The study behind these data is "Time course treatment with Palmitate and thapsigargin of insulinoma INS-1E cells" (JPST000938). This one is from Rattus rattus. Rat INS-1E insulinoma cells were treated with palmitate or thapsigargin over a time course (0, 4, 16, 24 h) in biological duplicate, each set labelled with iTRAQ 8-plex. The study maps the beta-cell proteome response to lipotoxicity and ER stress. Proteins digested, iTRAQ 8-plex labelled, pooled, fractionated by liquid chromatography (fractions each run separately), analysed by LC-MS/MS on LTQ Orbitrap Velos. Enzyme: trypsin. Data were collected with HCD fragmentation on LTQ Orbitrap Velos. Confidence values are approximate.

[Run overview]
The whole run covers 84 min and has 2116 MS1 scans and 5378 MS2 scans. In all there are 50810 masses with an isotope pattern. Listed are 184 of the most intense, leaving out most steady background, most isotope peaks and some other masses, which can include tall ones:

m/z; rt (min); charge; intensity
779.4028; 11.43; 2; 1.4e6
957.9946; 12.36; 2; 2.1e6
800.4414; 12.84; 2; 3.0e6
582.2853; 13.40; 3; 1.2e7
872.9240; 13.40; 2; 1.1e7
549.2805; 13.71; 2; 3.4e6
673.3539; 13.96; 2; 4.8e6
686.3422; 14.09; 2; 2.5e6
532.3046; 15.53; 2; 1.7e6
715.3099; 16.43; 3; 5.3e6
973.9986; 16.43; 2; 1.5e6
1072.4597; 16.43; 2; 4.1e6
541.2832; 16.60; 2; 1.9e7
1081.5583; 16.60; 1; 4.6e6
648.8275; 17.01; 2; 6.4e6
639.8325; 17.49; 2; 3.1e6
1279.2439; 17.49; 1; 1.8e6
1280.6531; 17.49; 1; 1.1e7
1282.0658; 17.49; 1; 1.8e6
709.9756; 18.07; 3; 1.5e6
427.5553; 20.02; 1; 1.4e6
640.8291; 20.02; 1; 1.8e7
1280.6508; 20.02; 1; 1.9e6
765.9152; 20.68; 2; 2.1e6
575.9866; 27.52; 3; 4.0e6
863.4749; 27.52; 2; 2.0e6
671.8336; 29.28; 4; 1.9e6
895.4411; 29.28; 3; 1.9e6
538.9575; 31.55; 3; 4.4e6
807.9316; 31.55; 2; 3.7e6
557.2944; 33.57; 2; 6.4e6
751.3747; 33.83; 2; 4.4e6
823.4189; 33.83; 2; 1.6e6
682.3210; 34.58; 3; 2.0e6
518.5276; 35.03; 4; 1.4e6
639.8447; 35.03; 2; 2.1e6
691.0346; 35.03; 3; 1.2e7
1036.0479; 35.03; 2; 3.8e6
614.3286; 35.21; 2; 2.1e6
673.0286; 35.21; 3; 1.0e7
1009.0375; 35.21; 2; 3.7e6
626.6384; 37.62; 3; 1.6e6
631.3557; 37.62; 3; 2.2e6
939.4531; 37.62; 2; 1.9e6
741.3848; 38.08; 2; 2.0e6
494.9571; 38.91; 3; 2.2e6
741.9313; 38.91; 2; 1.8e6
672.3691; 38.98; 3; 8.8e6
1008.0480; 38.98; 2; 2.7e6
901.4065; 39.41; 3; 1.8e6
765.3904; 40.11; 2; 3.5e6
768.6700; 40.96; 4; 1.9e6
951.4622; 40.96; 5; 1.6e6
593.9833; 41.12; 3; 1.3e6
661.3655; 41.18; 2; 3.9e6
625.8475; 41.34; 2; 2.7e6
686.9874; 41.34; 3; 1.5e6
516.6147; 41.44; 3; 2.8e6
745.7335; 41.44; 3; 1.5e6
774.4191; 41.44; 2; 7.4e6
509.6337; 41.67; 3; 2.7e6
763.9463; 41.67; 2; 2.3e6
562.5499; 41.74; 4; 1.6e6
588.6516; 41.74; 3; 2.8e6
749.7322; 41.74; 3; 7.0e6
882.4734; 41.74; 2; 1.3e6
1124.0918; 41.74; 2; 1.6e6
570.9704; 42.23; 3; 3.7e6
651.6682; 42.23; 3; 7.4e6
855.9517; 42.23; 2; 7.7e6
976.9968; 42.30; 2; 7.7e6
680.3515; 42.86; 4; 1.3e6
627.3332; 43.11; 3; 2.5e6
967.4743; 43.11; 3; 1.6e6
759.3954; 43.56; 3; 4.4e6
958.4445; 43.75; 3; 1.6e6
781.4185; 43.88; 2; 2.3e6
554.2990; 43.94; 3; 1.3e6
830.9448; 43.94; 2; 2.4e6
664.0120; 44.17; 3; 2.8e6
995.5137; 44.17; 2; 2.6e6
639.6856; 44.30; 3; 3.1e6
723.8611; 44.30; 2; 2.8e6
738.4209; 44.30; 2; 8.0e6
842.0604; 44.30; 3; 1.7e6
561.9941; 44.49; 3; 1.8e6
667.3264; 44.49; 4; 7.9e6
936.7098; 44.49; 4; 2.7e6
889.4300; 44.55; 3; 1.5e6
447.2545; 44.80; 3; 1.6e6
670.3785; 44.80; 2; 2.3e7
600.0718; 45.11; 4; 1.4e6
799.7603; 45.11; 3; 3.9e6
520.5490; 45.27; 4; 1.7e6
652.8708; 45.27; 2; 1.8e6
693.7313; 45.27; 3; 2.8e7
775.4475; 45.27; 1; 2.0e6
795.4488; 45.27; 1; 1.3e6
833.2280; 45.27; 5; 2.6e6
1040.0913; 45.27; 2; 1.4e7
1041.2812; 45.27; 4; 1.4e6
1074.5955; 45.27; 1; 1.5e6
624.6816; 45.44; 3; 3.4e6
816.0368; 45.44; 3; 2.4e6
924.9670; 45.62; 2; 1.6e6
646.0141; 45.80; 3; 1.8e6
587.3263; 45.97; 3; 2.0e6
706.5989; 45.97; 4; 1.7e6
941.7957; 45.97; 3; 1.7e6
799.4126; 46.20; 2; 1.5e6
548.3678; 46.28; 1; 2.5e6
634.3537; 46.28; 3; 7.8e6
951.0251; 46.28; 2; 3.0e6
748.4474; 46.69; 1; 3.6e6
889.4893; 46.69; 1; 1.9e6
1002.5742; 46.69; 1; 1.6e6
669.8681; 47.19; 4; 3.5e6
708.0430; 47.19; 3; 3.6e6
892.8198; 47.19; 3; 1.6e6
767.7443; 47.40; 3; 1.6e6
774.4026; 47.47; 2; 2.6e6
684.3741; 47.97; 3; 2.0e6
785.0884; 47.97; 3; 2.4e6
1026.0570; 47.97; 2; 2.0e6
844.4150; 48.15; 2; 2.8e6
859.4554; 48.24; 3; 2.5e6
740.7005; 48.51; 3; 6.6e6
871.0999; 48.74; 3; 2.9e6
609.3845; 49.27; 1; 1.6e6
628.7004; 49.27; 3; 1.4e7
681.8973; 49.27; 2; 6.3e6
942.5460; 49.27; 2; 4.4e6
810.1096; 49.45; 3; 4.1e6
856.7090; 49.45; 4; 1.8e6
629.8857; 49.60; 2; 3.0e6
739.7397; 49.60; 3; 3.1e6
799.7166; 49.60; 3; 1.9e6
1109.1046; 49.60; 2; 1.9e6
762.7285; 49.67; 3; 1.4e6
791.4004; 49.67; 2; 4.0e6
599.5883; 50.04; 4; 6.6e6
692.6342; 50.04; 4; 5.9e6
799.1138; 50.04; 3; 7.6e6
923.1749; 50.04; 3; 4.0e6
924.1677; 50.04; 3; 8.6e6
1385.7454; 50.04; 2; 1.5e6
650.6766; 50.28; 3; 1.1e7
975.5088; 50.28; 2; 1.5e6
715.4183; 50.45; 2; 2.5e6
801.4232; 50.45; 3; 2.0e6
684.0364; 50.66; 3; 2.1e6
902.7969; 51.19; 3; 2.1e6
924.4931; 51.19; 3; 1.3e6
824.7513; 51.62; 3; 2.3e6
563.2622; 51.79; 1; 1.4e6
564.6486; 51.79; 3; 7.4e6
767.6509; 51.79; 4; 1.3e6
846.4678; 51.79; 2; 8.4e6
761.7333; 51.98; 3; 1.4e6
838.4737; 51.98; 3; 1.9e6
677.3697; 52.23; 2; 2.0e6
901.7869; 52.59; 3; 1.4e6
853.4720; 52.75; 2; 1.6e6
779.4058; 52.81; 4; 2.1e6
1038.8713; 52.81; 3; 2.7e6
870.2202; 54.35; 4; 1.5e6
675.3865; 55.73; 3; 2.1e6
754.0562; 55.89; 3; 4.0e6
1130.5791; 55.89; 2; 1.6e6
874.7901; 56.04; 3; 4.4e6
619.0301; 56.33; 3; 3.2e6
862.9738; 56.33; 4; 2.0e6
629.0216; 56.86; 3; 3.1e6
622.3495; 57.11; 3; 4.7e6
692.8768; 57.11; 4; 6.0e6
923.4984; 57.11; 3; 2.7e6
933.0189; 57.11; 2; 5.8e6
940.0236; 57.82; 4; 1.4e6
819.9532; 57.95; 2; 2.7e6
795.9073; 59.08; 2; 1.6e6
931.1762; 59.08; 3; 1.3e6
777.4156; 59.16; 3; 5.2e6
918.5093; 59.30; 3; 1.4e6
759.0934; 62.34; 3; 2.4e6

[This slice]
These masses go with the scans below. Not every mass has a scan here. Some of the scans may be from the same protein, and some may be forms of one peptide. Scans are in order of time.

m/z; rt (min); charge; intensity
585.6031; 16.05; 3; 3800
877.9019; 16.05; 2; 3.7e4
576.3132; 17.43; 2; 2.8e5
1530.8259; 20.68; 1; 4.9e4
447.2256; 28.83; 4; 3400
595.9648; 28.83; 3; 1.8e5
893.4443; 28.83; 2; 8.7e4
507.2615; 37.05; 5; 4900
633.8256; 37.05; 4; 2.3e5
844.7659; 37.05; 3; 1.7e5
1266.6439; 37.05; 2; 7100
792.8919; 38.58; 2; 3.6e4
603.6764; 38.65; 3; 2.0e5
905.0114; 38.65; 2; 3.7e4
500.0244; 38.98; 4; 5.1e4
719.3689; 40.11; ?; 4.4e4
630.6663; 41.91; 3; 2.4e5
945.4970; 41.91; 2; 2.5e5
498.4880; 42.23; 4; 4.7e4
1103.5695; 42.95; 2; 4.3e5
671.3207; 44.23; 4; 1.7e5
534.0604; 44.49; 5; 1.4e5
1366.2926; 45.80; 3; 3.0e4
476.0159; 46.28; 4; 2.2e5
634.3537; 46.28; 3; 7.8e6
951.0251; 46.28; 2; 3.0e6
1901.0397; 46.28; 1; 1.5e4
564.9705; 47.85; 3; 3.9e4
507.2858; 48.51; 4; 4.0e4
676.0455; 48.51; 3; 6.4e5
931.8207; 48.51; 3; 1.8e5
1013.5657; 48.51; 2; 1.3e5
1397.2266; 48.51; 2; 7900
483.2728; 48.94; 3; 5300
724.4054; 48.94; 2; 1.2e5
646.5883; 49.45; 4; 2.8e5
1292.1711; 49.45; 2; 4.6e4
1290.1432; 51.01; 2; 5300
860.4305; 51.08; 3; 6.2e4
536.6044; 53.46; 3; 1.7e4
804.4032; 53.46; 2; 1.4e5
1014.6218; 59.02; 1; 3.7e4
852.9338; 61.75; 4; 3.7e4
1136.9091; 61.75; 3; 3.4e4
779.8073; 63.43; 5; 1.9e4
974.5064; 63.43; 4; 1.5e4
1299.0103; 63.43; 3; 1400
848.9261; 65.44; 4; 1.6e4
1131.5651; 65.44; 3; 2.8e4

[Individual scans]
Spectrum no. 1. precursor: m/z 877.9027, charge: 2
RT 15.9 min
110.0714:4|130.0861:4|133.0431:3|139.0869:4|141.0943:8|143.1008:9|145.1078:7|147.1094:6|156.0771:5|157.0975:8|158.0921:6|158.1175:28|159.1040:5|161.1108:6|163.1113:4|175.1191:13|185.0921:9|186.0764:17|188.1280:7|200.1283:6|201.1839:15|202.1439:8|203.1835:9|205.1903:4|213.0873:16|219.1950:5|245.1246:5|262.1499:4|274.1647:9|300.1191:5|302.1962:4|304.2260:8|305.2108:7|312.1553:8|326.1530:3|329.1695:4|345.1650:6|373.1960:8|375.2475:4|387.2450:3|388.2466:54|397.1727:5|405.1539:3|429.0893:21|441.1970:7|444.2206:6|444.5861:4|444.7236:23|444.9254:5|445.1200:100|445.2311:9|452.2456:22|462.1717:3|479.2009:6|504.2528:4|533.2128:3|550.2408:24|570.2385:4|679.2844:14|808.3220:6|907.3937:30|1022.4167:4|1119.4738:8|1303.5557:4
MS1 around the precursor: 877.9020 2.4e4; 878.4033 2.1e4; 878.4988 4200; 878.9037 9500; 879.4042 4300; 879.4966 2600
Putative peptide: (itraq8)-M(ox)PSPDVEEAGC(cam)SR
ID confidence: 0.99
Not ruled out: none found
Fragment matches: 133.04 immonium C(cam), 158.09 y1-17, 175.12 y1, 245.12 y2-17, 262.15 y2, 300.12 internal SPD, 305.21 tag ion, 312.16 internal PDV, 397.17 internal PSPD, 405.15 y3-17, 441.20 internal PDVE, 452.25 b1, 462.17 y4-17, 479.20 y4, 533.21 y5-17, 550.24 y5, 570.24 internal PDVEE, 679.28 y6, 808.32 y7, 907.39 y8, 1022.42 y9, 1119.47 y10, 1303.56 y12

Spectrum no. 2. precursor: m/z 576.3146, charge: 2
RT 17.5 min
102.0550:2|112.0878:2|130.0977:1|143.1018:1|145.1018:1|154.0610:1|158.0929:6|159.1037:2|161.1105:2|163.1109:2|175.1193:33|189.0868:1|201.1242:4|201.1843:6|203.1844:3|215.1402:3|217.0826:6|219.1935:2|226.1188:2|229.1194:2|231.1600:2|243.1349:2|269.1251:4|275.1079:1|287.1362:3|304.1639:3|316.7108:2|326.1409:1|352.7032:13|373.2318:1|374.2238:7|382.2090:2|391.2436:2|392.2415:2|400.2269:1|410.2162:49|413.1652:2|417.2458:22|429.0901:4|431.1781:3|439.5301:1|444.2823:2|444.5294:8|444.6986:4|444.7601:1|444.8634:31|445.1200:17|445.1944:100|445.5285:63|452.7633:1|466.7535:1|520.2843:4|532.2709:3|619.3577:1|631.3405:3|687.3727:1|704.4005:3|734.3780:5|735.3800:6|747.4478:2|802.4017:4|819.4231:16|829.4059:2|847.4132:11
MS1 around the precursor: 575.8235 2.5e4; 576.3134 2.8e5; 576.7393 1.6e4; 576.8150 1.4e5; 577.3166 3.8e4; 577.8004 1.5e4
Putative peptide: (itraq8)-SEVDLER
ID confidence: 0.99
Not ruled out: none found
Fragment matches: 102.06 immonium E, 112.09 immonium R-17, 158.09 y1-17, 175.12 y1, 287.14 y2-17, 304.16 y2, 392.24 b1, 417.25 y3, 532.27 y4, 631.34 y5, 735.38 b4

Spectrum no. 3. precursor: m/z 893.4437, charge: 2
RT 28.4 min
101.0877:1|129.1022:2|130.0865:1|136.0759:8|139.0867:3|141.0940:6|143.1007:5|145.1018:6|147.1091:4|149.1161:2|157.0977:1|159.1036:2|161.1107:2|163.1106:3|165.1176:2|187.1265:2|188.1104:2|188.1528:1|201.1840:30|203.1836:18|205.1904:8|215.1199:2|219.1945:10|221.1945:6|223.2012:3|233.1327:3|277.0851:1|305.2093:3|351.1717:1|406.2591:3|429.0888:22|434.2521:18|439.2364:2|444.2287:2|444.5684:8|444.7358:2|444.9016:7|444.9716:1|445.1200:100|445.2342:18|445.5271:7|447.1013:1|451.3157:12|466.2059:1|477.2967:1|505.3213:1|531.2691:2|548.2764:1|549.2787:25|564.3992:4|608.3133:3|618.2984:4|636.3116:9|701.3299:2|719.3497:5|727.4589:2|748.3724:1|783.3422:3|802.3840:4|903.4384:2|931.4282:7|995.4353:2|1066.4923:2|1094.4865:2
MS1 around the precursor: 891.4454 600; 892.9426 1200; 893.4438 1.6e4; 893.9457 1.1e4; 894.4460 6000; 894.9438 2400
Putative peptide: (itraq8)-EDSM(ox)M(ox)EYLK(itraq8)
ID confidence: 0.99
Not ruled out: none found
Fragment matches: 136.08 immonium Y, 305.21 tag ion, 406.26 a1, 434.25 b1, 451.32 y1, 531.27 b2-18, 549.28 b2, 564.40 y2, 608.31 a3, 618.30 b3-18, 636.31 b3, 719.35 b4-64, 727.46 y3, 783.34 b4, 995.44 b6-64

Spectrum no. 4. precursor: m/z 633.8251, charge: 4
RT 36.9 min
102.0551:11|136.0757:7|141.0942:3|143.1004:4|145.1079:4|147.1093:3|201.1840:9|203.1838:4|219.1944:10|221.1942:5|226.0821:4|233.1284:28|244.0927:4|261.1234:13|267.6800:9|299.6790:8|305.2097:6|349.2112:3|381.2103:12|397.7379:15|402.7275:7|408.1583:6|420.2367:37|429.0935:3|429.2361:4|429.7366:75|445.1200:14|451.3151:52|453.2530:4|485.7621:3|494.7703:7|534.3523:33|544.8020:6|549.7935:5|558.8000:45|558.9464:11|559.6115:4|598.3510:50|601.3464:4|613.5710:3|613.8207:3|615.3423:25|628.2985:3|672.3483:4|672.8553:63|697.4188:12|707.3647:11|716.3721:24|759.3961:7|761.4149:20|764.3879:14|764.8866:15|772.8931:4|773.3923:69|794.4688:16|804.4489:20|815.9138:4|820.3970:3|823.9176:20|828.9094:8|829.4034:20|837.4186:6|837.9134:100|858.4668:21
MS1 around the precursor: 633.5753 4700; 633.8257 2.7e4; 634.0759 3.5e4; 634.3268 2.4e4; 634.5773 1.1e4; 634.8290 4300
Putative peptide: (itraq8)-DLRDPSQIDSNEPYM(ox)K(itraq8)
ID confidence: 0.99
Not ruled out: none found
Fragment matches: 102.06 immonium E, 136.08 immonium Y, 226.08 internal NE-18, 233.13 internal PY-28, 244.09 internal NE, 261.12 internal PY, 267.68 y2-64^2, 299.68 y2^2, 305.21 tag ion, 349.21 y3-64^2, 381.21 y3^2, 397.74 y4-64^2, 402.73 b4^2, 408.16 internal PYM(ox), 420.24 b1, 429.74 y4^2, 451.32 y1, 485.76 b6-18^2, 494.77 b6^2, 534.35 y2-64, 549.79 b7-18^2, 558.80 b7^2, 598.35 y2, 615.34 b8^2, 628.30 internal PSQIDS, 672.86 b9^2, 697.42 y3-64, 707.36 b10-18^2, 716.37 b10^2, 761.41 y3, 764.39 b11-18^2, 764.89 b11-18^2 isotope, 773.39 b11^2, 794.47 y4-64, 804.45 b4, 828.91 b12-18^2, 829.40 b12-17^2, 837.91 b12^2, 858.47 y4

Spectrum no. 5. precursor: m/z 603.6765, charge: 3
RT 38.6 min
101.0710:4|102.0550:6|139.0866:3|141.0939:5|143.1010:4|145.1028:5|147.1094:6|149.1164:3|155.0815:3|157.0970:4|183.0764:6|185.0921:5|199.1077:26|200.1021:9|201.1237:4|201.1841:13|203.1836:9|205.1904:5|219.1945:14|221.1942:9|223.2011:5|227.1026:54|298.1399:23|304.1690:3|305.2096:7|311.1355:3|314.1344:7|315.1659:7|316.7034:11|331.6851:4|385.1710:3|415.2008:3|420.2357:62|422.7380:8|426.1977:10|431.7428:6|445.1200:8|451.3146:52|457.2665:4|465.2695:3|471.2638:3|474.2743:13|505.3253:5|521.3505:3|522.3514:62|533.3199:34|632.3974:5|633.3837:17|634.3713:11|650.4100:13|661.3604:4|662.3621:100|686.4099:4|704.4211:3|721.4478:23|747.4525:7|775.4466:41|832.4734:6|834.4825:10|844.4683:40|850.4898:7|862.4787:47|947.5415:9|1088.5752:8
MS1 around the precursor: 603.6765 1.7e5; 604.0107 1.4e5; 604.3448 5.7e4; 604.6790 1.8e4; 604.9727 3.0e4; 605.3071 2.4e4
Putative peptide: (itraq8)-DIELSPEAQAK(itraq8)
ID confidence: 0.99
Not ruled out: none found
Fragment matches: 101.07 immonium Q, 102.06 immonium E, 157.10 internal SP-28, 185.09 internal SP, 199.11 internal PE-28, 200.10 internal AQ, 201.12 internal LS, 227.10 internal PE, 298.14 internal PEA, 305.21 tag ion, 314.13 internal SPE, 385.17 internal SPEA, 420.24 b1, 426.20 internal PEAQ, 451.31 y1, 465.27 y6-18^2, 474.27 y6^2, 505.33 a2, 522.35 y2, 533.32 b2, 632.40 y3-18, 633.38 y3-17, 634.37 a3, 650.41 y3, 662.36 b3, 704.42 y4-17, 721.45 y4, 747.45 a4, 775.45 b4, 832.47 y5-18, 834.48 a5, 844.47 b5-18, 850.49 y5, 862.48 b5, 947.54 y6, 1088.58 b7

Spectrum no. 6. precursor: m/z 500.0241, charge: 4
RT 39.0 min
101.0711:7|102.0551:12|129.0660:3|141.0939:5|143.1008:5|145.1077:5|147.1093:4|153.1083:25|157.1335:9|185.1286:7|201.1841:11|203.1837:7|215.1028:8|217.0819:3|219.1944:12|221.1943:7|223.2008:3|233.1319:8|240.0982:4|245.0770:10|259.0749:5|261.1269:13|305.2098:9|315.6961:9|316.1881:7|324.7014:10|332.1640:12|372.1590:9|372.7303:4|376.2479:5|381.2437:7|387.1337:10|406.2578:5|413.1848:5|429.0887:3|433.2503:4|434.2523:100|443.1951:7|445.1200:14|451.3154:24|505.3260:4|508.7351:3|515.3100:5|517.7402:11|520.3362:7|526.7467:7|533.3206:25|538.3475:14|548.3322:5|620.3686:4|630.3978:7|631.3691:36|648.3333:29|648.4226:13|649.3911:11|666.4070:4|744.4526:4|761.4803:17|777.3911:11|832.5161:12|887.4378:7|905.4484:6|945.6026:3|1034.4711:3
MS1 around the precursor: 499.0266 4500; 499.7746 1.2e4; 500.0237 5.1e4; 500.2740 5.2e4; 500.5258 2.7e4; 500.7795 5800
Putative peptide: unknown

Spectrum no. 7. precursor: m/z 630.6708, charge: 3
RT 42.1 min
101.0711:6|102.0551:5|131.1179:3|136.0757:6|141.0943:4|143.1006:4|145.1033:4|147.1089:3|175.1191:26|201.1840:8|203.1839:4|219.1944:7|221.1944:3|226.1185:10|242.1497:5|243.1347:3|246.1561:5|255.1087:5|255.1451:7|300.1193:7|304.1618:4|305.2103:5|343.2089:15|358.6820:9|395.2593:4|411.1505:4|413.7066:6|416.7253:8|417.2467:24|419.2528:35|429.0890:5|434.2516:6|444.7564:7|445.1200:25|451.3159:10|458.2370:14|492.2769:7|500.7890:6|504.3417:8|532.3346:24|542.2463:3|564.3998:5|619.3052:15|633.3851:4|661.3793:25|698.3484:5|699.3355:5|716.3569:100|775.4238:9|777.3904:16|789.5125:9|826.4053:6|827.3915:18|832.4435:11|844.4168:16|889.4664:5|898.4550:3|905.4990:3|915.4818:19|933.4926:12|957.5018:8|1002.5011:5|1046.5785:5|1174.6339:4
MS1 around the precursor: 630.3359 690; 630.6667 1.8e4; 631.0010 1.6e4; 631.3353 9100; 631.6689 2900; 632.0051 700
Putative peptide: (itraq8)-NLENGTLQPSDLER
ID confidence: 0.90
Not ruled out: none found
Fragment matches: 101.07 immonium Q, 102.06 immonium E, 175.12 y1, 226.12 internal QP, 242.15 internal LQ, 243.13 internal LE, 300.12 internal PSD, 304.16 y2, 305.21 tag ion, 358.68 y6^2, 413.71 y7-18^2, 417.25 y3, 419.25 b1, 504.34 a2, 532.33 b2, 542.25 internal PSDLE, 619.31 y5, 633.39 a3, 661.38 b3, 698.35 y6-18, 699.34 y6-17, 716.36 y6, 775.42 b4, 826.41 y7-18, 827.39 y7-17, 832.44 b5, 844.42 y7, 905.50 a6, 915.48 b6-18, 933.49 b6, 957.50 y8, 1046.58 b7, 1174.63 b8

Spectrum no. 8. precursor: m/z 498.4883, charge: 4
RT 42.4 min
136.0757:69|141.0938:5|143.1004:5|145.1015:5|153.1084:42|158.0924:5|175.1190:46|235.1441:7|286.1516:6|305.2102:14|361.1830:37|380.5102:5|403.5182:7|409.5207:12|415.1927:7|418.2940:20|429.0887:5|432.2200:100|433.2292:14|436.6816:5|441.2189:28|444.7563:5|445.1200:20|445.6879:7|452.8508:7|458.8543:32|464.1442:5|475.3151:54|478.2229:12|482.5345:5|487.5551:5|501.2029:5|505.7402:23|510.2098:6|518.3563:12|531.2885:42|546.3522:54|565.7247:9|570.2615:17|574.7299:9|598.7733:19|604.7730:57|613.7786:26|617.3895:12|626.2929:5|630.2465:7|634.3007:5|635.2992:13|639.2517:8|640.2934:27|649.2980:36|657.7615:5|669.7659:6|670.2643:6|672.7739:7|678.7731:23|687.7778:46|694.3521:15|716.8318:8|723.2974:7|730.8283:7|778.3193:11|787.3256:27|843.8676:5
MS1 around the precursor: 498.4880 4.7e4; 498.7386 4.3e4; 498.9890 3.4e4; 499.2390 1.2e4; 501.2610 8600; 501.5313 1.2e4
Putative peptide: (itraq8)-VAADM(ox)FADGNFNWGR
ID confidence: 0.60
Not ruled out: other, 0.40
Fragment matches: 158.09 y1-17, 175.12 y1, 305.21 tag ion, 475.32 b2, 510.21 y9-17^2, 518.36 a3, 546.35 b3, 723.30 y12^2

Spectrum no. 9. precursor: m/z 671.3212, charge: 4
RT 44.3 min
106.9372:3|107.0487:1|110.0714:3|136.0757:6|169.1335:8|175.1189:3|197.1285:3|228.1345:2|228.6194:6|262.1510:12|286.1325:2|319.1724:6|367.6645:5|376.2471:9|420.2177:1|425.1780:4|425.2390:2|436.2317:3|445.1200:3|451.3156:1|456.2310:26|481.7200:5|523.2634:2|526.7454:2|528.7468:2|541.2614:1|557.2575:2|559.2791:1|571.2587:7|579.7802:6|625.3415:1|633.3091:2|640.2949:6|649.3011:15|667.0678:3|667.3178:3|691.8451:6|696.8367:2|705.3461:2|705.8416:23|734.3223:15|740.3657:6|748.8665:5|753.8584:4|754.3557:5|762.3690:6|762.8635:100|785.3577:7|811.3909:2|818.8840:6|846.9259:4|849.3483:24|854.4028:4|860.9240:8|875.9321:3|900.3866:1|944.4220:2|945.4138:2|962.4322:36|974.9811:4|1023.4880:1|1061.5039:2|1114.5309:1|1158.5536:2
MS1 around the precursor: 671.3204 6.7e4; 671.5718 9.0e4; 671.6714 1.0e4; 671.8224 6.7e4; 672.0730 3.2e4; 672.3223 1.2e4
Putative peptide: unassigned

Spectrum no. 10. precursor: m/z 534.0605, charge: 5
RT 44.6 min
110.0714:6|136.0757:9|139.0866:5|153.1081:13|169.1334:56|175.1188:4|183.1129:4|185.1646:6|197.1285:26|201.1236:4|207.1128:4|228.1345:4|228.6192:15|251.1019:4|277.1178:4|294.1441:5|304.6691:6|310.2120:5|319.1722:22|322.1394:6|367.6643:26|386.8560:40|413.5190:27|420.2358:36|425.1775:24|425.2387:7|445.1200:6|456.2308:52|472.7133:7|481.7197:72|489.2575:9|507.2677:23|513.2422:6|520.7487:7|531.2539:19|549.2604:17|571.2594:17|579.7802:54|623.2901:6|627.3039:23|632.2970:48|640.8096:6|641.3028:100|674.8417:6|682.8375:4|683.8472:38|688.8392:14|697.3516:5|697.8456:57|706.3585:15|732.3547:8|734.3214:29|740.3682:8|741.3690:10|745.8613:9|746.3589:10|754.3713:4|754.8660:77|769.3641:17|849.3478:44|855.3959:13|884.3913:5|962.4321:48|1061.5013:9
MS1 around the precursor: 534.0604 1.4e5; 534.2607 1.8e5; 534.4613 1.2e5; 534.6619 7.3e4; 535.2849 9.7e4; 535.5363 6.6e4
Putative peptide: (itraq8)-DSFDDRGPSLNPVLDYDHGSR
ID confidence: 0.99
Not ruled out: none found
Fragment matches: 110.07 immonium H, 136.08 immonium Y, 169.13 internal PV-28, 175.12 y1, 183.11 internal SL-18, 197.13 internal PV, 201.12 internal SL, 228.13 internal LN, 228.62 y4^2, 310.21 internal PVL, 319.17 y3, 367.66 y6^2, 386.86 y10^3, 420.24 b1, 425.18 y7^2, 425.24 internal PVLD, 456.23 y4, 472.71 y8-18^2, 481.72 y8^2, 489.26 b2-18, 507.27 b2, 520.75 b6^2, 531.25 y9^2, 549.26 b7^2, 571.26 y5, 579.78 y10^2, 632.30 b9-18^2, 641.30 b9^2, 688.84 b10-18^2, 697.85 b10^2, 734.32 y6, 741.37 a4, 745.86 b11-18^2, 746.36 b11-17^2, 754.87 b11^2, 769.36 b4, 849.35 y7, 884.39 b5, 962.43 y8, 1061.50 y9

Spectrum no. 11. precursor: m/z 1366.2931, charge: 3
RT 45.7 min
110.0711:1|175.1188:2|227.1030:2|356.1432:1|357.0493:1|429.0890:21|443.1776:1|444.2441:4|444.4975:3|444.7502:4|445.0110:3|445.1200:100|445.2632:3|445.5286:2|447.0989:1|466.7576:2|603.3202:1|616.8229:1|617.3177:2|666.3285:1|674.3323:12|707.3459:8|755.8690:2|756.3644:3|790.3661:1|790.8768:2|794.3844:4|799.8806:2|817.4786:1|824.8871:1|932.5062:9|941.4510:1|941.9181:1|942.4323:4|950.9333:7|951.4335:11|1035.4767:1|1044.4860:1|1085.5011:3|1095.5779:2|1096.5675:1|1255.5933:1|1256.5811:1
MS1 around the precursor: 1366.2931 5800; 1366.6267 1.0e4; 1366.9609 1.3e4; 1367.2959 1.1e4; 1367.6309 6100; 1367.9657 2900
Putative peptide: (itraq8)-LRNEDYHDYSSTDVSPEESPSEGLGSFSPGSYQR
ID confidence: 0.90
Not ruled out: none found
Fragment matches: 110.07 immonium H, 175.12 y1, 356.14 internal PEE, 443.18 internal SPEE, 466.76 b5^2, 616.82 b7^2, 674.33 b8^2, 707.35 y6, 755.87 b9^2, 756.36 b9^2 isotope, 790.37 b10-18^2, 790.88 b10-17^2, 794.38 y7, 817.48 b4, 932.51 b5, 941.45 y8, 941.92 b13-18^2, 942.43 b13-17^2, 950.93 b13^2, 951.43 b13^2 isotope, 1035.48 b15-17^2, 1085.50 y10, 1095.58 b6, 1096.57 b6 isotope, 1255.59 y12, 1256.58 b19-17^2

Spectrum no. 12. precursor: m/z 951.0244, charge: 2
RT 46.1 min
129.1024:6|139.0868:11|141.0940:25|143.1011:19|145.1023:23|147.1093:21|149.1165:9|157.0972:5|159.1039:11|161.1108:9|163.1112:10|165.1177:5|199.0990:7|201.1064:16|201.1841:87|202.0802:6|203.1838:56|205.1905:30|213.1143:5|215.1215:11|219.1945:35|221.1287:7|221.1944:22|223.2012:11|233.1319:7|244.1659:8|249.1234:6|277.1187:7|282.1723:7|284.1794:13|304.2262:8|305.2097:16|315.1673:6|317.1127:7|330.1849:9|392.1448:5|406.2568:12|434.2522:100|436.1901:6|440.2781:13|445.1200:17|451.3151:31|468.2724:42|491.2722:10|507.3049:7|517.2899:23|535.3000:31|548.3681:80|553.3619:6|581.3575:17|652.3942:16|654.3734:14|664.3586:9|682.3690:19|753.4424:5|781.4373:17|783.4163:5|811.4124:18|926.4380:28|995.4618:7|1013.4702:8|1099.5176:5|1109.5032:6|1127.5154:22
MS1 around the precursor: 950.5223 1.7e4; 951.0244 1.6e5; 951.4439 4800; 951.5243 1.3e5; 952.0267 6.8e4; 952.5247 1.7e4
Putative peptide: (itraq8)-ETFEDSNLLPK(itraq8)
ID confidence: 0.99
Not ruled out: none found
Fragment matches: 305.21 tag ion, 315.17 internal SNL, 317.11 internal DSN, 392.14 internal FED, 406.26 a1, 434.25 b1, 451.32 y1, 507.30 a2, 517.29 b2-18, 535.30 b2, 548.37 y2, 654.37 a3, 664.36 b3-18, 682.37 b3, 783.42 a4, 811.41 b4, 926.44 b5, 995.46 b6-18, 1013.47 b6, 1099.52 a7, 1109.50 b7-18, 1127.52 b7

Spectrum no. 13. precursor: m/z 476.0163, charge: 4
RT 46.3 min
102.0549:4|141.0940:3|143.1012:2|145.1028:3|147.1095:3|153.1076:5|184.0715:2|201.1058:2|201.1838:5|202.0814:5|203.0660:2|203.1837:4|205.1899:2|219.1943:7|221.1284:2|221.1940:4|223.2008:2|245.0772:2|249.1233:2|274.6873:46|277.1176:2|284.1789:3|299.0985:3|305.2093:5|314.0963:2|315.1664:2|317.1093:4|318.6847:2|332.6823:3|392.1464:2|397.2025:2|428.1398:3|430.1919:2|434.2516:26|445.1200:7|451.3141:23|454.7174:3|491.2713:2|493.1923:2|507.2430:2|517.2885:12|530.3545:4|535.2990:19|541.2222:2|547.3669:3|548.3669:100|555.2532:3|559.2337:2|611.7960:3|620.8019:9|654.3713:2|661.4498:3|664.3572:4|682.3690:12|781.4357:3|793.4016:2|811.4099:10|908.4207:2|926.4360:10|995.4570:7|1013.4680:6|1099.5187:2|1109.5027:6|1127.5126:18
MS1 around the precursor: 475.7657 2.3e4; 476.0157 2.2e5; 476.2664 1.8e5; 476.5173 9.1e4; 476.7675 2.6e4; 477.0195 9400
The same neutral mass as scan 12, in a different charge state and at about the same time. Recurring here: that scan's b2, b3, b4, b5, b6, b7, y1 and y2.
Putative peptide: (itraq8)-ETFEDSNLLPK(itraq8)
ID confidence: 0.99
Not ruled out: none found
Fragment matches: 102.05 immonium E, 184.07 internal SN-18, 202.08 internal SN, 203.07 internal DS, 221.13 internal TF-28, 245.08 internal ED, 249.12 internal TF, 274.69 y2^2, 277.12 internal FE, 299.10 internal DSN-18, 305.21 tag ion, 315.17 internal SNL, 317.11 internal DSN, 392.15 internal FED, 430.19 internal DSNL, 434.25 b1, 451.31 y1, 493.19 internal TFED, 517.29 b2-18, 530.35 y2-18, 535.30 b2, 548.37 y2, 654.37 a3, 661.45 y3, 664.36 b3-18, 682.37 b3, 793.40 b4-18, 811.41 b4, 908.42 b5-18, 926.44 b5, 995.46 b6-18, 1013.47 b6, 1099.52 a7, 1109.50 b7-18, 1127.51 b7

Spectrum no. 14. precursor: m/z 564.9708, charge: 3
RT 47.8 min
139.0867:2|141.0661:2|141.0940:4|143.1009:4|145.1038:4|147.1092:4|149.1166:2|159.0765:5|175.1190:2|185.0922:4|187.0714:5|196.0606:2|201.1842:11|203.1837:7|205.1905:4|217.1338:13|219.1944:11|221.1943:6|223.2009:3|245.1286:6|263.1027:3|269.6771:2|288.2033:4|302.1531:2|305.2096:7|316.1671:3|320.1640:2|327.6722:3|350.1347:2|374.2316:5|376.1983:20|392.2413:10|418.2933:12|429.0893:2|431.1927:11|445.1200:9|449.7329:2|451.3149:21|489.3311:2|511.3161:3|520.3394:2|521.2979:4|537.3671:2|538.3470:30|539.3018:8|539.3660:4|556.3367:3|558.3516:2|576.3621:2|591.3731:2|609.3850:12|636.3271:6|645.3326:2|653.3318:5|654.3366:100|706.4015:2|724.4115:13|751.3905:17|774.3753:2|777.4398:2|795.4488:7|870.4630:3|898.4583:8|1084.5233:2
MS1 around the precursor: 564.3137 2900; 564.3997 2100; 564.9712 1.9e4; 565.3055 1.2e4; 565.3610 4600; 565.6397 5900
Putative peptide: unassigned

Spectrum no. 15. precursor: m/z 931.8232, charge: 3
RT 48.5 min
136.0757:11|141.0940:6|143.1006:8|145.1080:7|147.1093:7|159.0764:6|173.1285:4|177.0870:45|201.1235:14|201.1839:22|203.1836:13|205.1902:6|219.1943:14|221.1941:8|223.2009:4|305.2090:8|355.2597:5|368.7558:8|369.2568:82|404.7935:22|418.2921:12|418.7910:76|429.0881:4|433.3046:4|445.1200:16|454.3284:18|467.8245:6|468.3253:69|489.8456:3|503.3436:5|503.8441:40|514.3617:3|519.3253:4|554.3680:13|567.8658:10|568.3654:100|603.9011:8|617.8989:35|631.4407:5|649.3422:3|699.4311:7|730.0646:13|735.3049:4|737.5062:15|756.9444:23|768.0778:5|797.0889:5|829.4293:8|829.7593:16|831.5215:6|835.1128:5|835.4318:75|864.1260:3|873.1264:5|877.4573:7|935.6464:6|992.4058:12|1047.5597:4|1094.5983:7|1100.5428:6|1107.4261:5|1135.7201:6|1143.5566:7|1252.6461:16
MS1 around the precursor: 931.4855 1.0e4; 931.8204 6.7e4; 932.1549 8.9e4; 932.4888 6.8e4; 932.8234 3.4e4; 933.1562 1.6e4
Putative peptide: (itraq8)-K(itraq8)VVAEVYDQERFDNSDLSA
ID confidence: 0.99
Not ruled out: none found
Fragment matches: 136.08 immonium Y, 159.08 y2-18, 173.13 internal LS-28, 177.09 y2, 201.12 internal LS, 305.21 tag ion, 369.26 b1^2, 418.79 b2^2, 468.33 b3^2, 503.84 b4^2, 568.37 b5^2, 617.90 b6^2, 699.43 b7^2, 737.51 b1, 756.94 b8^2, 935.65 b3, 1094.60 b13^2, 1135.72 b5, 1252.65 b16^2

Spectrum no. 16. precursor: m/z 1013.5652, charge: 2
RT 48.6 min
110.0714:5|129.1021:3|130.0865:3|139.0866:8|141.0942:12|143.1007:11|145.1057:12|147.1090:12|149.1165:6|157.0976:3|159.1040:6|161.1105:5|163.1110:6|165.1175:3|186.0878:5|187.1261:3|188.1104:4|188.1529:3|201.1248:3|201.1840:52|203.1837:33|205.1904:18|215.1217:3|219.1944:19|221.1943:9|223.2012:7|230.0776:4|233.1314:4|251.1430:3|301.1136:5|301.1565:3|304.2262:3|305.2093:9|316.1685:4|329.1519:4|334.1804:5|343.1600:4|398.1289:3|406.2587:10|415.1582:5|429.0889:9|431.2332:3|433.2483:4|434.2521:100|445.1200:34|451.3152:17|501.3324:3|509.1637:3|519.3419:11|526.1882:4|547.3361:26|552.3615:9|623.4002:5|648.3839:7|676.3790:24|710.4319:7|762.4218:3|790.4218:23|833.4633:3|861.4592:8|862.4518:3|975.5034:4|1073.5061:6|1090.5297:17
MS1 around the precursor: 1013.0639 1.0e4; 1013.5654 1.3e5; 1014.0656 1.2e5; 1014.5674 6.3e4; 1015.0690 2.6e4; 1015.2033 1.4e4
Putative peptide: (itraq8)-ELENANDLLSATK(itraq8)
ID confidence: 0.99
Not ruled out: none found
Fragment matches: 186.09 internal NA, 201.12 internal LS, 230.08 internal ND, 301.11 internal AND, 305.21 tag ion, 343.16 internal NDL, 406.26 a1, 415.16 internal NAND, 434.25 b1, 451.32 y1, 519.34 a2, 547.34 b2, 552.36 y2, 623.40 y3, 648.38 a3, 676.38 b3, 710.43 y4, 762.42 a4, 790.42 b4, 833.46 a5, 861.46 b5, 862.45 b5 isotope, 975.50 b6, 1073.51 b7-17, 1090.53 b7

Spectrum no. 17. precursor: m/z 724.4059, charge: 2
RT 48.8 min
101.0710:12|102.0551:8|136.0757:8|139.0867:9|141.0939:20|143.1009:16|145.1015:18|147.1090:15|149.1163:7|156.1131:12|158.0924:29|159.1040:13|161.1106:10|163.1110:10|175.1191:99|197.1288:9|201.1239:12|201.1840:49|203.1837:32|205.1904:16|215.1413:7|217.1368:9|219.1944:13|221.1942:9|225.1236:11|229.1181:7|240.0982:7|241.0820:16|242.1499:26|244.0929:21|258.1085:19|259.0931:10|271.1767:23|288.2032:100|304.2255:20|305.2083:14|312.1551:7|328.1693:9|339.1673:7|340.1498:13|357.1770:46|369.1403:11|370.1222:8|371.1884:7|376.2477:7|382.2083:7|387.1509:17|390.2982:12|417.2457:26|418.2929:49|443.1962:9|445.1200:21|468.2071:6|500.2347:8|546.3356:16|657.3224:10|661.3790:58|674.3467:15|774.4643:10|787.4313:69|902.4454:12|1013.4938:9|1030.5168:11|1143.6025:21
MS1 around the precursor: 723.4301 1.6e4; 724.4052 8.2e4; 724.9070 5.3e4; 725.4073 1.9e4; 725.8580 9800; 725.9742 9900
Putative peptide: (itraq8)-LQDIQEEIR
ID confidence: 0.99
Not ruled out: none found
Fragment matches: 101.07 immonium Q, 102.06 immonium E, 158.09 y1-17, 175.12 y1, 201.12 internal DI-28, 229.12 internal DI, 240.10 internal QE-18, 241.08 internal EE-18, 242.15 internal IQ, 244.09 internal QD, 258.11 internal QE, 259.09 internal EE, 271.18 y2-17, 288.20 y2, 305.21 tag ion, 357.18 internal QDI, 369.14 internal QEE-18, 371.19 internal IQE, 387.15 internal QEE, 390.30 a1, 417.25 y3, 418.29 b1, 500.23 internal IQEE, 657.32 y5-17, 661.38 b3, 674.35 y5, 774.46 b4, 787.43 y6, 1013.49 y8-17, 1030.52 y8

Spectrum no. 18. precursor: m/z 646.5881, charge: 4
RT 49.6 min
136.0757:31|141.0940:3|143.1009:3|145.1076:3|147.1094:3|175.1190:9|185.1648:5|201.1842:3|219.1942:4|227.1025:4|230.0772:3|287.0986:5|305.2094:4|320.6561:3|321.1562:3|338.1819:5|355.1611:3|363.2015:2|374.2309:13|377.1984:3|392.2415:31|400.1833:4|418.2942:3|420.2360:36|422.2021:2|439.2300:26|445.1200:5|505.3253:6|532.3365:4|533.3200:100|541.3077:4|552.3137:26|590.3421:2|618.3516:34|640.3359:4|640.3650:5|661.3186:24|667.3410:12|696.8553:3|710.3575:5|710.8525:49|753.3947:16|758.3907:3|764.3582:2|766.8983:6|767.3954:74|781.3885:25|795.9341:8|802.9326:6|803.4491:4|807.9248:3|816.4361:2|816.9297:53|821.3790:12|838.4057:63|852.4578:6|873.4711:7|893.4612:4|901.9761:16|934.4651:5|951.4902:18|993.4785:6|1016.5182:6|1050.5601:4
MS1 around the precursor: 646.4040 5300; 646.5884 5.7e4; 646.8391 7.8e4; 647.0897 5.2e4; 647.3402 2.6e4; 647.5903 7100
Putative peptide: (itraq8)-SPEYPDGRDVIVIGNDITYR
ID confidence: 0.99
Not ruled out: none found
Fragment matches: 136.08 immonium Y, 175.12 y1, 227.10 internal PE, 230.08 internal ND, 287.10 internal GND, 305.21 tag ion, 321.16 y2-17, 338.18 y2, 392.24 b1, 400.18 internal IGND, 422.20 y3-17, 439.23 y3, 552.31 y4, 590.34 a3, 661.32 b9^2, 667.34 y5, 710.85 b10^2, 758.39 b11-18^2, 764.36 y6-17, 767.40 b11^2, 795.93 y14^2, 807.92 b12-18^2, 816.93 b12^2, 821.38 y7-17, 838.41 y7, 873.47 b13^2, 893.46 b14-17^2, 901.98 b14^2, 934.47 y8-17, 951.49 y8, 993.48 b6, 1016.52 b16^2, 1050.56 y9

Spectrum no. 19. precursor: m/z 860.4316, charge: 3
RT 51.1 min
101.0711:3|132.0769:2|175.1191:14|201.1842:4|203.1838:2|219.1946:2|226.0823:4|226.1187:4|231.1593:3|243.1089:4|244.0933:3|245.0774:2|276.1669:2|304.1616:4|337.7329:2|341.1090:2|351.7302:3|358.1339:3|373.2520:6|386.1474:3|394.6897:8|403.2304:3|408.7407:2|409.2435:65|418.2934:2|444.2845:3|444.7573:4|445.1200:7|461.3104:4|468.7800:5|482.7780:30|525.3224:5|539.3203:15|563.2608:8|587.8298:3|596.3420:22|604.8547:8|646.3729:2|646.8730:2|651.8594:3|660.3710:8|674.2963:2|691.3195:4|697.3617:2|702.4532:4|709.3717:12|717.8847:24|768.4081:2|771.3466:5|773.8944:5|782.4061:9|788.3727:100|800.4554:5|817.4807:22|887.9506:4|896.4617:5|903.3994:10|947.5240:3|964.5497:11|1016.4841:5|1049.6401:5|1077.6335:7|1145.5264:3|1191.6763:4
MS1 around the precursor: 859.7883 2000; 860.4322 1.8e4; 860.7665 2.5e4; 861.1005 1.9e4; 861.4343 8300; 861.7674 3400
Putative peptide: (itraq8)-RIQDFLNQDELDPQC(cam)VER
ID confidence: 0.99
Not ruled out: none found
Fragment matches: 101.07 immonium Q, 175.12 y1, 226.12 internal PQ, 231.16 b1^2, 243.11 internal NQ, 244.09 internal QD, 245.08 internal DE, 304.16 y2, 351.73 b3^2, 358.13 internal NQD, 386.15 internal PQC(cam), 394.69 y6^2, 403.23 y3, 409.24 b4^2, 461.31 b1, 482.78 b5^2, 539.32 b6^2, 563.26 y4, 587.83 b7-17^2, 596.34 b7^2, 651.86 b8-17^2, 660.37 b8^2, 674.30 y5-17, 691.32 y5, 702.45 b3, 709.37 b9-17^2, 717.88 b9^2, 771.35 y6-17, 773.89 b10-17^2, 782.41 b10^2, 788.37 y6, 800.46 b4-17, 817.48 b4, 887.95 b12-17^2, 896.46 b12^2, 903.40 y7, 947.52 b5-17, 964.55 b5, 1016.48 y8, 1049.64 a6, 1077.63 b6, 1145.53 y9, 1191.68 b7

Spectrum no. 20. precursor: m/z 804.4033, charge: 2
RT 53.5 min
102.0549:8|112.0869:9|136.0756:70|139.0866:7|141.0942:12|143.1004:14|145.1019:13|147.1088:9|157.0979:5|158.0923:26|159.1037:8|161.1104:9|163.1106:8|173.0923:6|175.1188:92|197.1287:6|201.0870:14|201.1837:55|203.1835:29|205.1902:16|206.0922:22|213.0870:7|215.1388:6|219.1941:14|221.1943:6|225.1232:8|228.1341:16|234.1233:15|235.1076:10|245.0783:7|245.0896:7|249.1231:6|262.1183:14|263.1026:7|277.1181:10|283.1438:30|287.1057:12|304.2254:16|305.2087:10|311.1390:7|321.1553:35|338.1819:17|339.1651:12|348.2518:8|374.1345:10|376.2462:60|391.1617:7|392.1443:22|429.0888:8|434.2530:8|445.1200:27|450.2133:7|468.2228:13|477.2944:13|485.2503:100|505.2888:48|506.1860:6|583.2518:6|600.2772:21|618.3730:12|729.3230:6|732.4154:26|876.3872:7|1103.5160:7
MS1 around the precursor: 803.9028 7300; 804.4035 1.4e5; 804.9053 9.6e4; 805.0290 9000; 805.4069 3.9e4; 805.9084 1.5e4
Putative peptide: (itraq8)-AELNFEDFYR
ID confidence: 0.99
Not ruled out: none found
Fragment matches: 102.05 immonium E, 112.09 immonium R-17, 136.08 immonium Y, 158.09 y1-17, 175.12 y1, 228.13 internal LN, 234.12 internal NF-28, 235.11 internal DF-28, 245.08 internal ED, 249.12 internal FE-28, 262.12 internal NF, 263.10 internal DF, 277.12 internal FE, 283.14 internal FY-28, 305.21 tag ion, 311.14 internal FY, 321.16 y2-17, 338.18 y2, 348.25 a1, 374.13 internal FED-18, 376.25 b1, 391.16 internal NFE, 392.14 internal FED, 468.22 y3-17, 477.29 a2, 485.25 y3, 505.29 b2, 506.19 internal NFED, 583.25 y4-17, 600.28 y4, 618.37 b3, 729.32 y5, 732.42 b4, 876.39 y6, 1103.52 y8

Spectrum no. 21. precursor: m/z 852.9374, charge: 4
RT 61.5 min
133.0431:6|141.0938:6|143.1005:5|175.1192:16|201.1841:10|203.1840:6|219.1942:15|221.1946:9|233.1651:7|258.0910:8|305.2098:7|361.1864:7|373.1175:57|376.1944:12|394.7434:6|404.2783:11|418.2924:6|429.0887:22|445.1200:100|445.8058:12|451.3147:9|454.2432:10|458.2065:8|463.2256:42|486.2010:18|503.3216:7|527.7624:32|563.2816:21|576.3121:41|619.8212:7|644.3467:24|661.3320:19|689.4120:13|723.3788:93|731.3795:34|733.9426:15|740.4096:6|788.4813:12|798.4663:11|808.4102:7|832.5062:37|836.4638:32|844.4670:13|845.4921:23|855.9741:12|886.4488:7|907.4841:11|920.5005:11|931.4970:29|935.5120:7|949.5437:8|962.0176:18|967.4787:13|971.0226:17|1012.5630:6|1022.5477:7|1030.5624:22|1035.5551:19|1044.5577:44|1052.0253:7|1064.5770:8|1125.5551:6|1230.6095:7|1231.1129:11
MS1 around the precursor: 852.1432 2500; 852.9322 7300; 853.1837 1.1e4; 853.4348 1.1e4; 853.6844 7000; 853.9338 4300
Putative peptide: (itraq8)-VGDIVM(ox)VK(itraq8)EDETFPC(cam)DLIFLSSNR
ID confidence: 0.90
Not ruled out: none found
Fragment matches: 133.04 immonium C(cam), 175.12 y1, 258.09 internal PC(cam), 305.21 tag ion, 373.12 internal PC(cam)D, 376.19 y3, 404.28 b1, 463.23 y4, 486.20 internal PC(cam)DL, 661.33 y11^2, 689.41 b4, 723.38 y6, 733.94 b8^2, 788.48 b5, 798.47 b9^2, 836.46 y7, 855.97 b10^2, 920.50 b11^2, 935.51 b6, 949.54 y8, 962.02 b12-18^2, 971.02 b12^2, 1035.56 b13-18^2, 1044.56 b13^2, 1064.58 y9, 1230.61 b16^2, 1231.11 b16^2 isotope

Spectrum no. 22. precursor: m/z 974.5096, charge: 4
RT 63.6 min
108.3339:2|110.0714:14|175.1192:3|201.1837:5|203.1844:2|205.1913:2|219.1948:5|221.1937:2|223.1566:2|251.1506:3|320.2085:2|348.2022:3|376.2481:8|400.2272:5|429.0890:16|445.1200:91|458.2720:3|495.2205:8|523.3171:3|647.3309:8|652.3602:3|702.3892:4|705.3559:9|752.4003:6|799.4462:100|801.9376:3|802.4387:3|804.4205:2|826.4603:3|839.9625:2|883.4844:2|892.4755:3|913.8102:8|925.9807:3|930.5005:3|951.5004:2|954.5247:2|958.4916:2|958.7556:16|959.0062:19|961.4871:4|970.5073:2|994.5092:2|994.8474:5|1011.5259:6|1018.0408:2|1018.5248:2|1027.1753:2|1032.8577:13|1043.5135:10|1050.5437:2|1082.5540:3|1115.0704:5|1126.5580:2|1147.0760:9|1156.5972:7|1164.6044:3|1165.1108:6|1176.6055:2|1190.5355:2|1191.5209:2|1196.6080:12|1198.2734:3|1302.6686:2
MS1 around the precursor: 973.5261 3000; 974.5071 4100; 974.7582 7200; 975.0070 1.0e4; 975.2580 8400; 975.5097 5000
Putative peptide: (itraq8)-AFEM(ox)EFDLDK(itraq8)ALEEVPIHIEDPPFPSVR
ID confidence: 0.99
Not ruled out: none found
Fragment matches: 110.07 immonium H, 175.12 y1, 223.16 internal IH-28, 251.15 internal IH, 348.20 internal PIH, 376.25 b1, 400.23 y7^2, 458.27 y4, 495.22 internal HIED, 523.32 b2, 647.33 y11^2, 652.36 b3, 702.39 y6, 705.36 internal PIHIED, 752.40 y13^2, 799.45 y7, 801.94 y14^2, 802.44 y14^2 isotope, 826.46 y19^3, 913.81 b18^3, 925.98 b10^2, 951.50 b19^3, 961.49 b11^2, 994.51 b20^3, 994.85 b20^3 isotope, 1018.04 b12^2, 1032.86 b21^3, 1043.51 y9, 1082.55 b13^2, 1147.08 b14^2, 1156.60 y10, 1190.54 b7, 1191.52 b7 isotope, 1196.61 b15^2

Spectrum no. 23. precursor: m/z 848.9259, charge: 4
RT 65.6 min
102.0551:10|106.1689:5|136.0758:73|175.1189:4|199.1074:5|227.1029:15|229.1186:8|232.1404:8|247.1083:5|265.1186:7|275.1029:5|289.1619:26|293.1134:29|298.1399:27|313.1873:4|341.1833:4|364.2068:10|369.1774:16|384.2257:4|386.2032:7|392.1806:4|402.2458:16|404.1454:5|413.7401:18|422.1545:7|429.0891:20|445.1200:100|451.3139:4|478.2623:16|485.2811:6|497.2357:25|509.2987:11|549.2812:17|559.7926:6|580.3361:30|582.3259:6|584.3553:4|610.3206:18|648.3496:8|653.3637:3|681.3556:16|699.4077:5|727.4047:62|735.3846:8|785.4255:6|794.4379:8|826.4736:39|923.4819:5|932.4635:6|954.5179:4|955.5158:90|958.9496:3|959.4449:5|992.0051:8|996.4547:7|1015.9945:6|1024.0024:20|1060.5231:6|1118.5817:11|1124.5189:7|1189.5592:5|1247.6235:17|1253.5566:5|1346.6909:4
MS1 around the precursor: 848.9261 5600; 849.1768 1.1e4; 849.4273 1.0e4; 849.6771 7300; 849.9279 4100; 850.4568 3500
Putative peptide: (itraq8)-GFAFVEYEVPEAAQLALEQM(ox)NSVM(ox)LGGR
ID confidence: 0.99
Not ruled out: none found
Fragment matches: 102.06 immonium E, 136.08 immonium Y, 175.12 y1, 199.11 internal PE-28, 227.10 internal PE, 229.12 internal VE, 232.14 y2, 247.11 internal VM(ox), 265.12 internal EY-28, 275.10 internal EY-18, 289.16 y3, 293.11 internal EY, 298.14 internal PEA, 313.19 internal AQL, 369.18 internal PEAA, 384.23 internal AAQL, 392.18 internal VEY, 402.25 y4, 404.15 internal EYE-18, 422.15 internal EYE, 485.28 y5-64, 497.24 internal PEAAQ, 509.30 b2, 549.28 y5, 580.34 b3, 584.36 y6-64, 610.32 internal PEAAQL, 648.35 y6, 699.41 a4, 727.40 b4, 735.38 y7, 785.43 y8-64, 826.47 b5, 932.46 y9-64, 955.52 b6, 992.01 y19-64^2, 996.45 y9, 1024.00 y19^2, 1060.52 y10-64, 1118.58 b7, 1124.52 y10, 1189.56 y11-64, 1247.62 b8, 1253.56 y11, 1346.69 b9

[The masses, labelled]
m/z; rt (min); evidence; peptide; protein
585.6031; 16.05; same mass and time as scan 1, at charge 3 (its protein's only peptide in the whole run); (itraq8)-M(ox)PSPDVEEAGC(cam)SR; Uimc1 (rests on one peptide)
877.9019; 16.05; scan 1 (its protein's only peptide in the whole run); (itraq8)-M(ox)PSPDVEEAGC(cam)SR; Uimc1 (rests on one peptide)
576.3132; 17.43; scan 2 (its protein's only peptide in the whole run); (itraq8)-SEVDLER; Gmpr (rests on one peptide)
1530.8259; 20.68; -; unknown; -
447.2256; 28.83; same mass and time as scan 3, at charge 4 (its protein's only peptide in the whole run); (itraq8)-EDSM(ox)M(ox)EYLK(itraq8); Rdx (rests on one peptide)
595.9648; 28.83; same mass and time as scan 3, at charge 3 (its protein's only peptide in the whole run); (itraq8)-EDSM(ox)M(ox)EYLK(itraq8); Rdx (rests on one peptide)
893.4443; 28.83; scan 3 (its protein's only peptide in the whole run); (itraq8)-EDSM(ox)M(ox)EYLK(itraq8); Rdx (rests on one peptide)
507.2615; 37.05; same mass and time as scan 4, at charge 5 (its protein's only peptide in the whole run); (itraq8)-DLRDPSQIDSNEPYM(ox)K(itraq8); Eif3i (rests on one peptide)
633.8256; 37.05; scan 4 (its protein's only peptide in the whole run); (itraq8)-DLRDPSQIDSNEPYM(ox)K(itraq8); Eif3i (rests on one peptide)
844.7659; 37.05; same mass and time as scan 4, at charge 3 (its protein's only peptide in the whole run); (itraq8)-DLRDPSQIDSNEPYM(ox)K(itraq8); Eif3i (rests on one peptide)
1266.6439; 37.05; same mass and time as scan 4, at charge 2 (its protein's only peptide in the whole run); (itraq8)-DLRDPSQIDSNEPYM(ox)K(itraq8); Eif3i (rests on one peptide)
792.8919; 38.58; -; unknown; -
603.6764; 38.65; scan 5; (itraq8)-DIELSPEAQAK(itraq8); Mthfd1l
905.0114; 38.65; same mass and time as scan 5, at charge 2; (itraq8)-DIELSPEAQAK(itraq8); Mthfd1l
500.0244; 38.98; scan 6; unknown; -
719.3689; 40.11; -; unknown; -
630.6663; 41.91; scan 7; (itraq8)-NLENGTLQPSDLER; Stk24
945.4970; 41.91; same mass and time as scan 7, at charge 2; (itraq8)-NLENGTLQPSDLER; Stk24
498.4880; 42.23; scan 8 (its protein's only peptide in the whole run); (itraq8)-VAADM(ox)FADGNFNWGR (uncertain); Apoptosis regulator BAX (A6JB36), if the peptide is right (rests on one peptide)
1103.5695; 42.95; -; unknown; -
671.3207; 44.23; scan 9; unknown; -
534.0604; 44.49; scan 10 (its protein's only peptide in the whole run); (itraq8)-DSFDDRGPSLNPVLDYDHGSR; Matr3 (rests on one peptide)
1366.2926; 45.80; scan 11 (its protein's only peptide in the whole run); (itraq8)-LRNEDYHDYSSTDVSPEESPSEGLGSFSPGSYQR; Slc36a1 (rests on one peptide)
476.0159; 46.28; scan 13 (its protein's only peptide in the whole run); (itraq8)-ETFEDSNLLPK(itraq8); Asns (rests on one peptide)
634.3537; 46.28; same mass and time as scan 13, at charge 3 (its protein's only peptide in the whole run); (itraq8)-ETFEDSNLLPK(itraq8); Asns (rests on one peptide)
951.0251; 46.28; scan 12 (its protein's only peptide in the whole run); (itraq8)-ETFEDSNLLPK(itraq8); Asns (rests on one peptide)
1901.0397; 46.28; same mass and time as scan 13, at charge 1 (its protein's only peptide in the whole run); (itraq8)-ETFEDSNLLPK(itraq8); Asns (rests on one peptide)
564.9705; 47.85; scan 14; unknown; -
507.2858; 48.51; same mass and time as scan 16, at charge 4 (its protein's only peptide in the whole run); (itraq8)-ELENANDLLSATK(itraq8); Tpr (rests on one peptide)
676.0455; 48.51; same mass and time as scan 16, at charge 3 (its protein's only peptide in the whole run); (itraq8)-ELENANDLLSATK(itraq8); Tpr (rests on one peptide)
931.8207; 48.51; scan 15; (itraq8)-K(itraq8)VVAEVYDQERFDNSDLSA; Puf60
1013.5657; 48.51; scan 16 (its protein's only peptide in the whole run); (itraq8)-ELENANDLLSATK(itraq8); Tpr (rests on one peptide)
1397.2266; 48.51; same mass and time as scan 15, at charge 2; (itraq8)-K(itraq8)VVAEVYDQERFDNSDLSA; Puf60
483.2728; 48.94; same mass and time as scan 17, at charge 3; (itraq8)-LQDIQEEIR; Syne1
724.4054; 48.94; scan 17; (itraq8)-LQDIQEEIR; Syne1
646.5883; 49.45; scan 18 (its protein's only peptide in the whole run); (itraq8)-SPEYPDGRDVIVIGNDITYR; Acaca (rests on one peptide)
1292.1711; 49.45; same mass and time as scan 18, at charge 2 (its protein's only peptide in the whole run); (itraq8)-SPEYPDGRDVIVIGNDITYR; Acaca (rests on one peptide)
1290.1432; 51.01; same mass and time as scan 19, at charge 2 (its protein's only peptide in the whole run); (itraq8)-RIQDFLNQDELDPQC(cam)VER; Abcc3 (rests on one peptide)
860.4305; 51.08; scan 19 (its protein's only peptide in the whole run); (itraq8)-RIQDFLNQDELDPQC(cam)VER; Abcc3 (rests on one peptide)
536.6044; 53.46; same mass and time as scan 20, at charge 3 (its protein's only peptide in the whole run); (itraq8)-AELNFEDFYR; Micu3 (rests on one peptide)
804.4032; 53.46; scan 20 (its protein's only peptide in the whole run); (itraq8)-AELNFEDFYR; Micu3 (rests on one peptide)
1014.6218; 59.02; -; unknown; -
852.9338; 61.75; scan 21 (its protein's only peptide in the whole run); (itraq8)-VGDIVM(ox)VK(itraq8)EDETFPC(cam)DLIFLSSNR; Atp11a (rests on one peptide)
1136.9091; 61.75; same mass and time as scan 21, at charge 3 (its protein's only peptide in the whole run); (itraq8)-VGDIVM(ox)VK(itraq8)EDETFPC(cam)DLIFLSSNR; Atp11a (rests on one peptide)
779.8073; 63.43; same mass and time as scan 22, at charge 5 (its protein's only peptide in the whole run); (itraq8)-AFEM(ox)EFDLDK(itraq8)ALEEVPIHIEDPPFPSVR; Carmil1 (rests on one peptide)
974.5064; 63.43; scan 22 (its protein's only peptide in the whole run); (itraq8)-AFEM(ox)EFDLDK(itraq8)ALEEVPIHIEDPPFPSVR; Carmil1 (rests on one peptide)
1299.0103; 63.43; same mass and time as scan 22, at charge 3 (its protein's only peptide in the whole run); (itraq8)-AFEM(ox)EFDLDK(itraq8)ALEEVPIHIEDPPFPSVR; Carmil1 (rests on one peptide)
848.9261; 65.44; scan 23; (itraq8)-GFAFVEYEVPEAAQLALEQM(ox)NSVM(ox)LGGR; Puf60
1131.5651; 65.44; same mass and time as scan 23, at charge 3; (itraq8)-GFAFVEYEVPEAAQLALEQM(ox)NSVM(ox)LGGR; Puf60

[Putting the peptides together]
- Scans 15 and 23: 2 peptides of Poly(U)-binding-splicing factor PUF60 (Puf60, Q9WV25, Rattus norvegicus). These scans cover residues 176-203 and 546-564 of its 564 residues.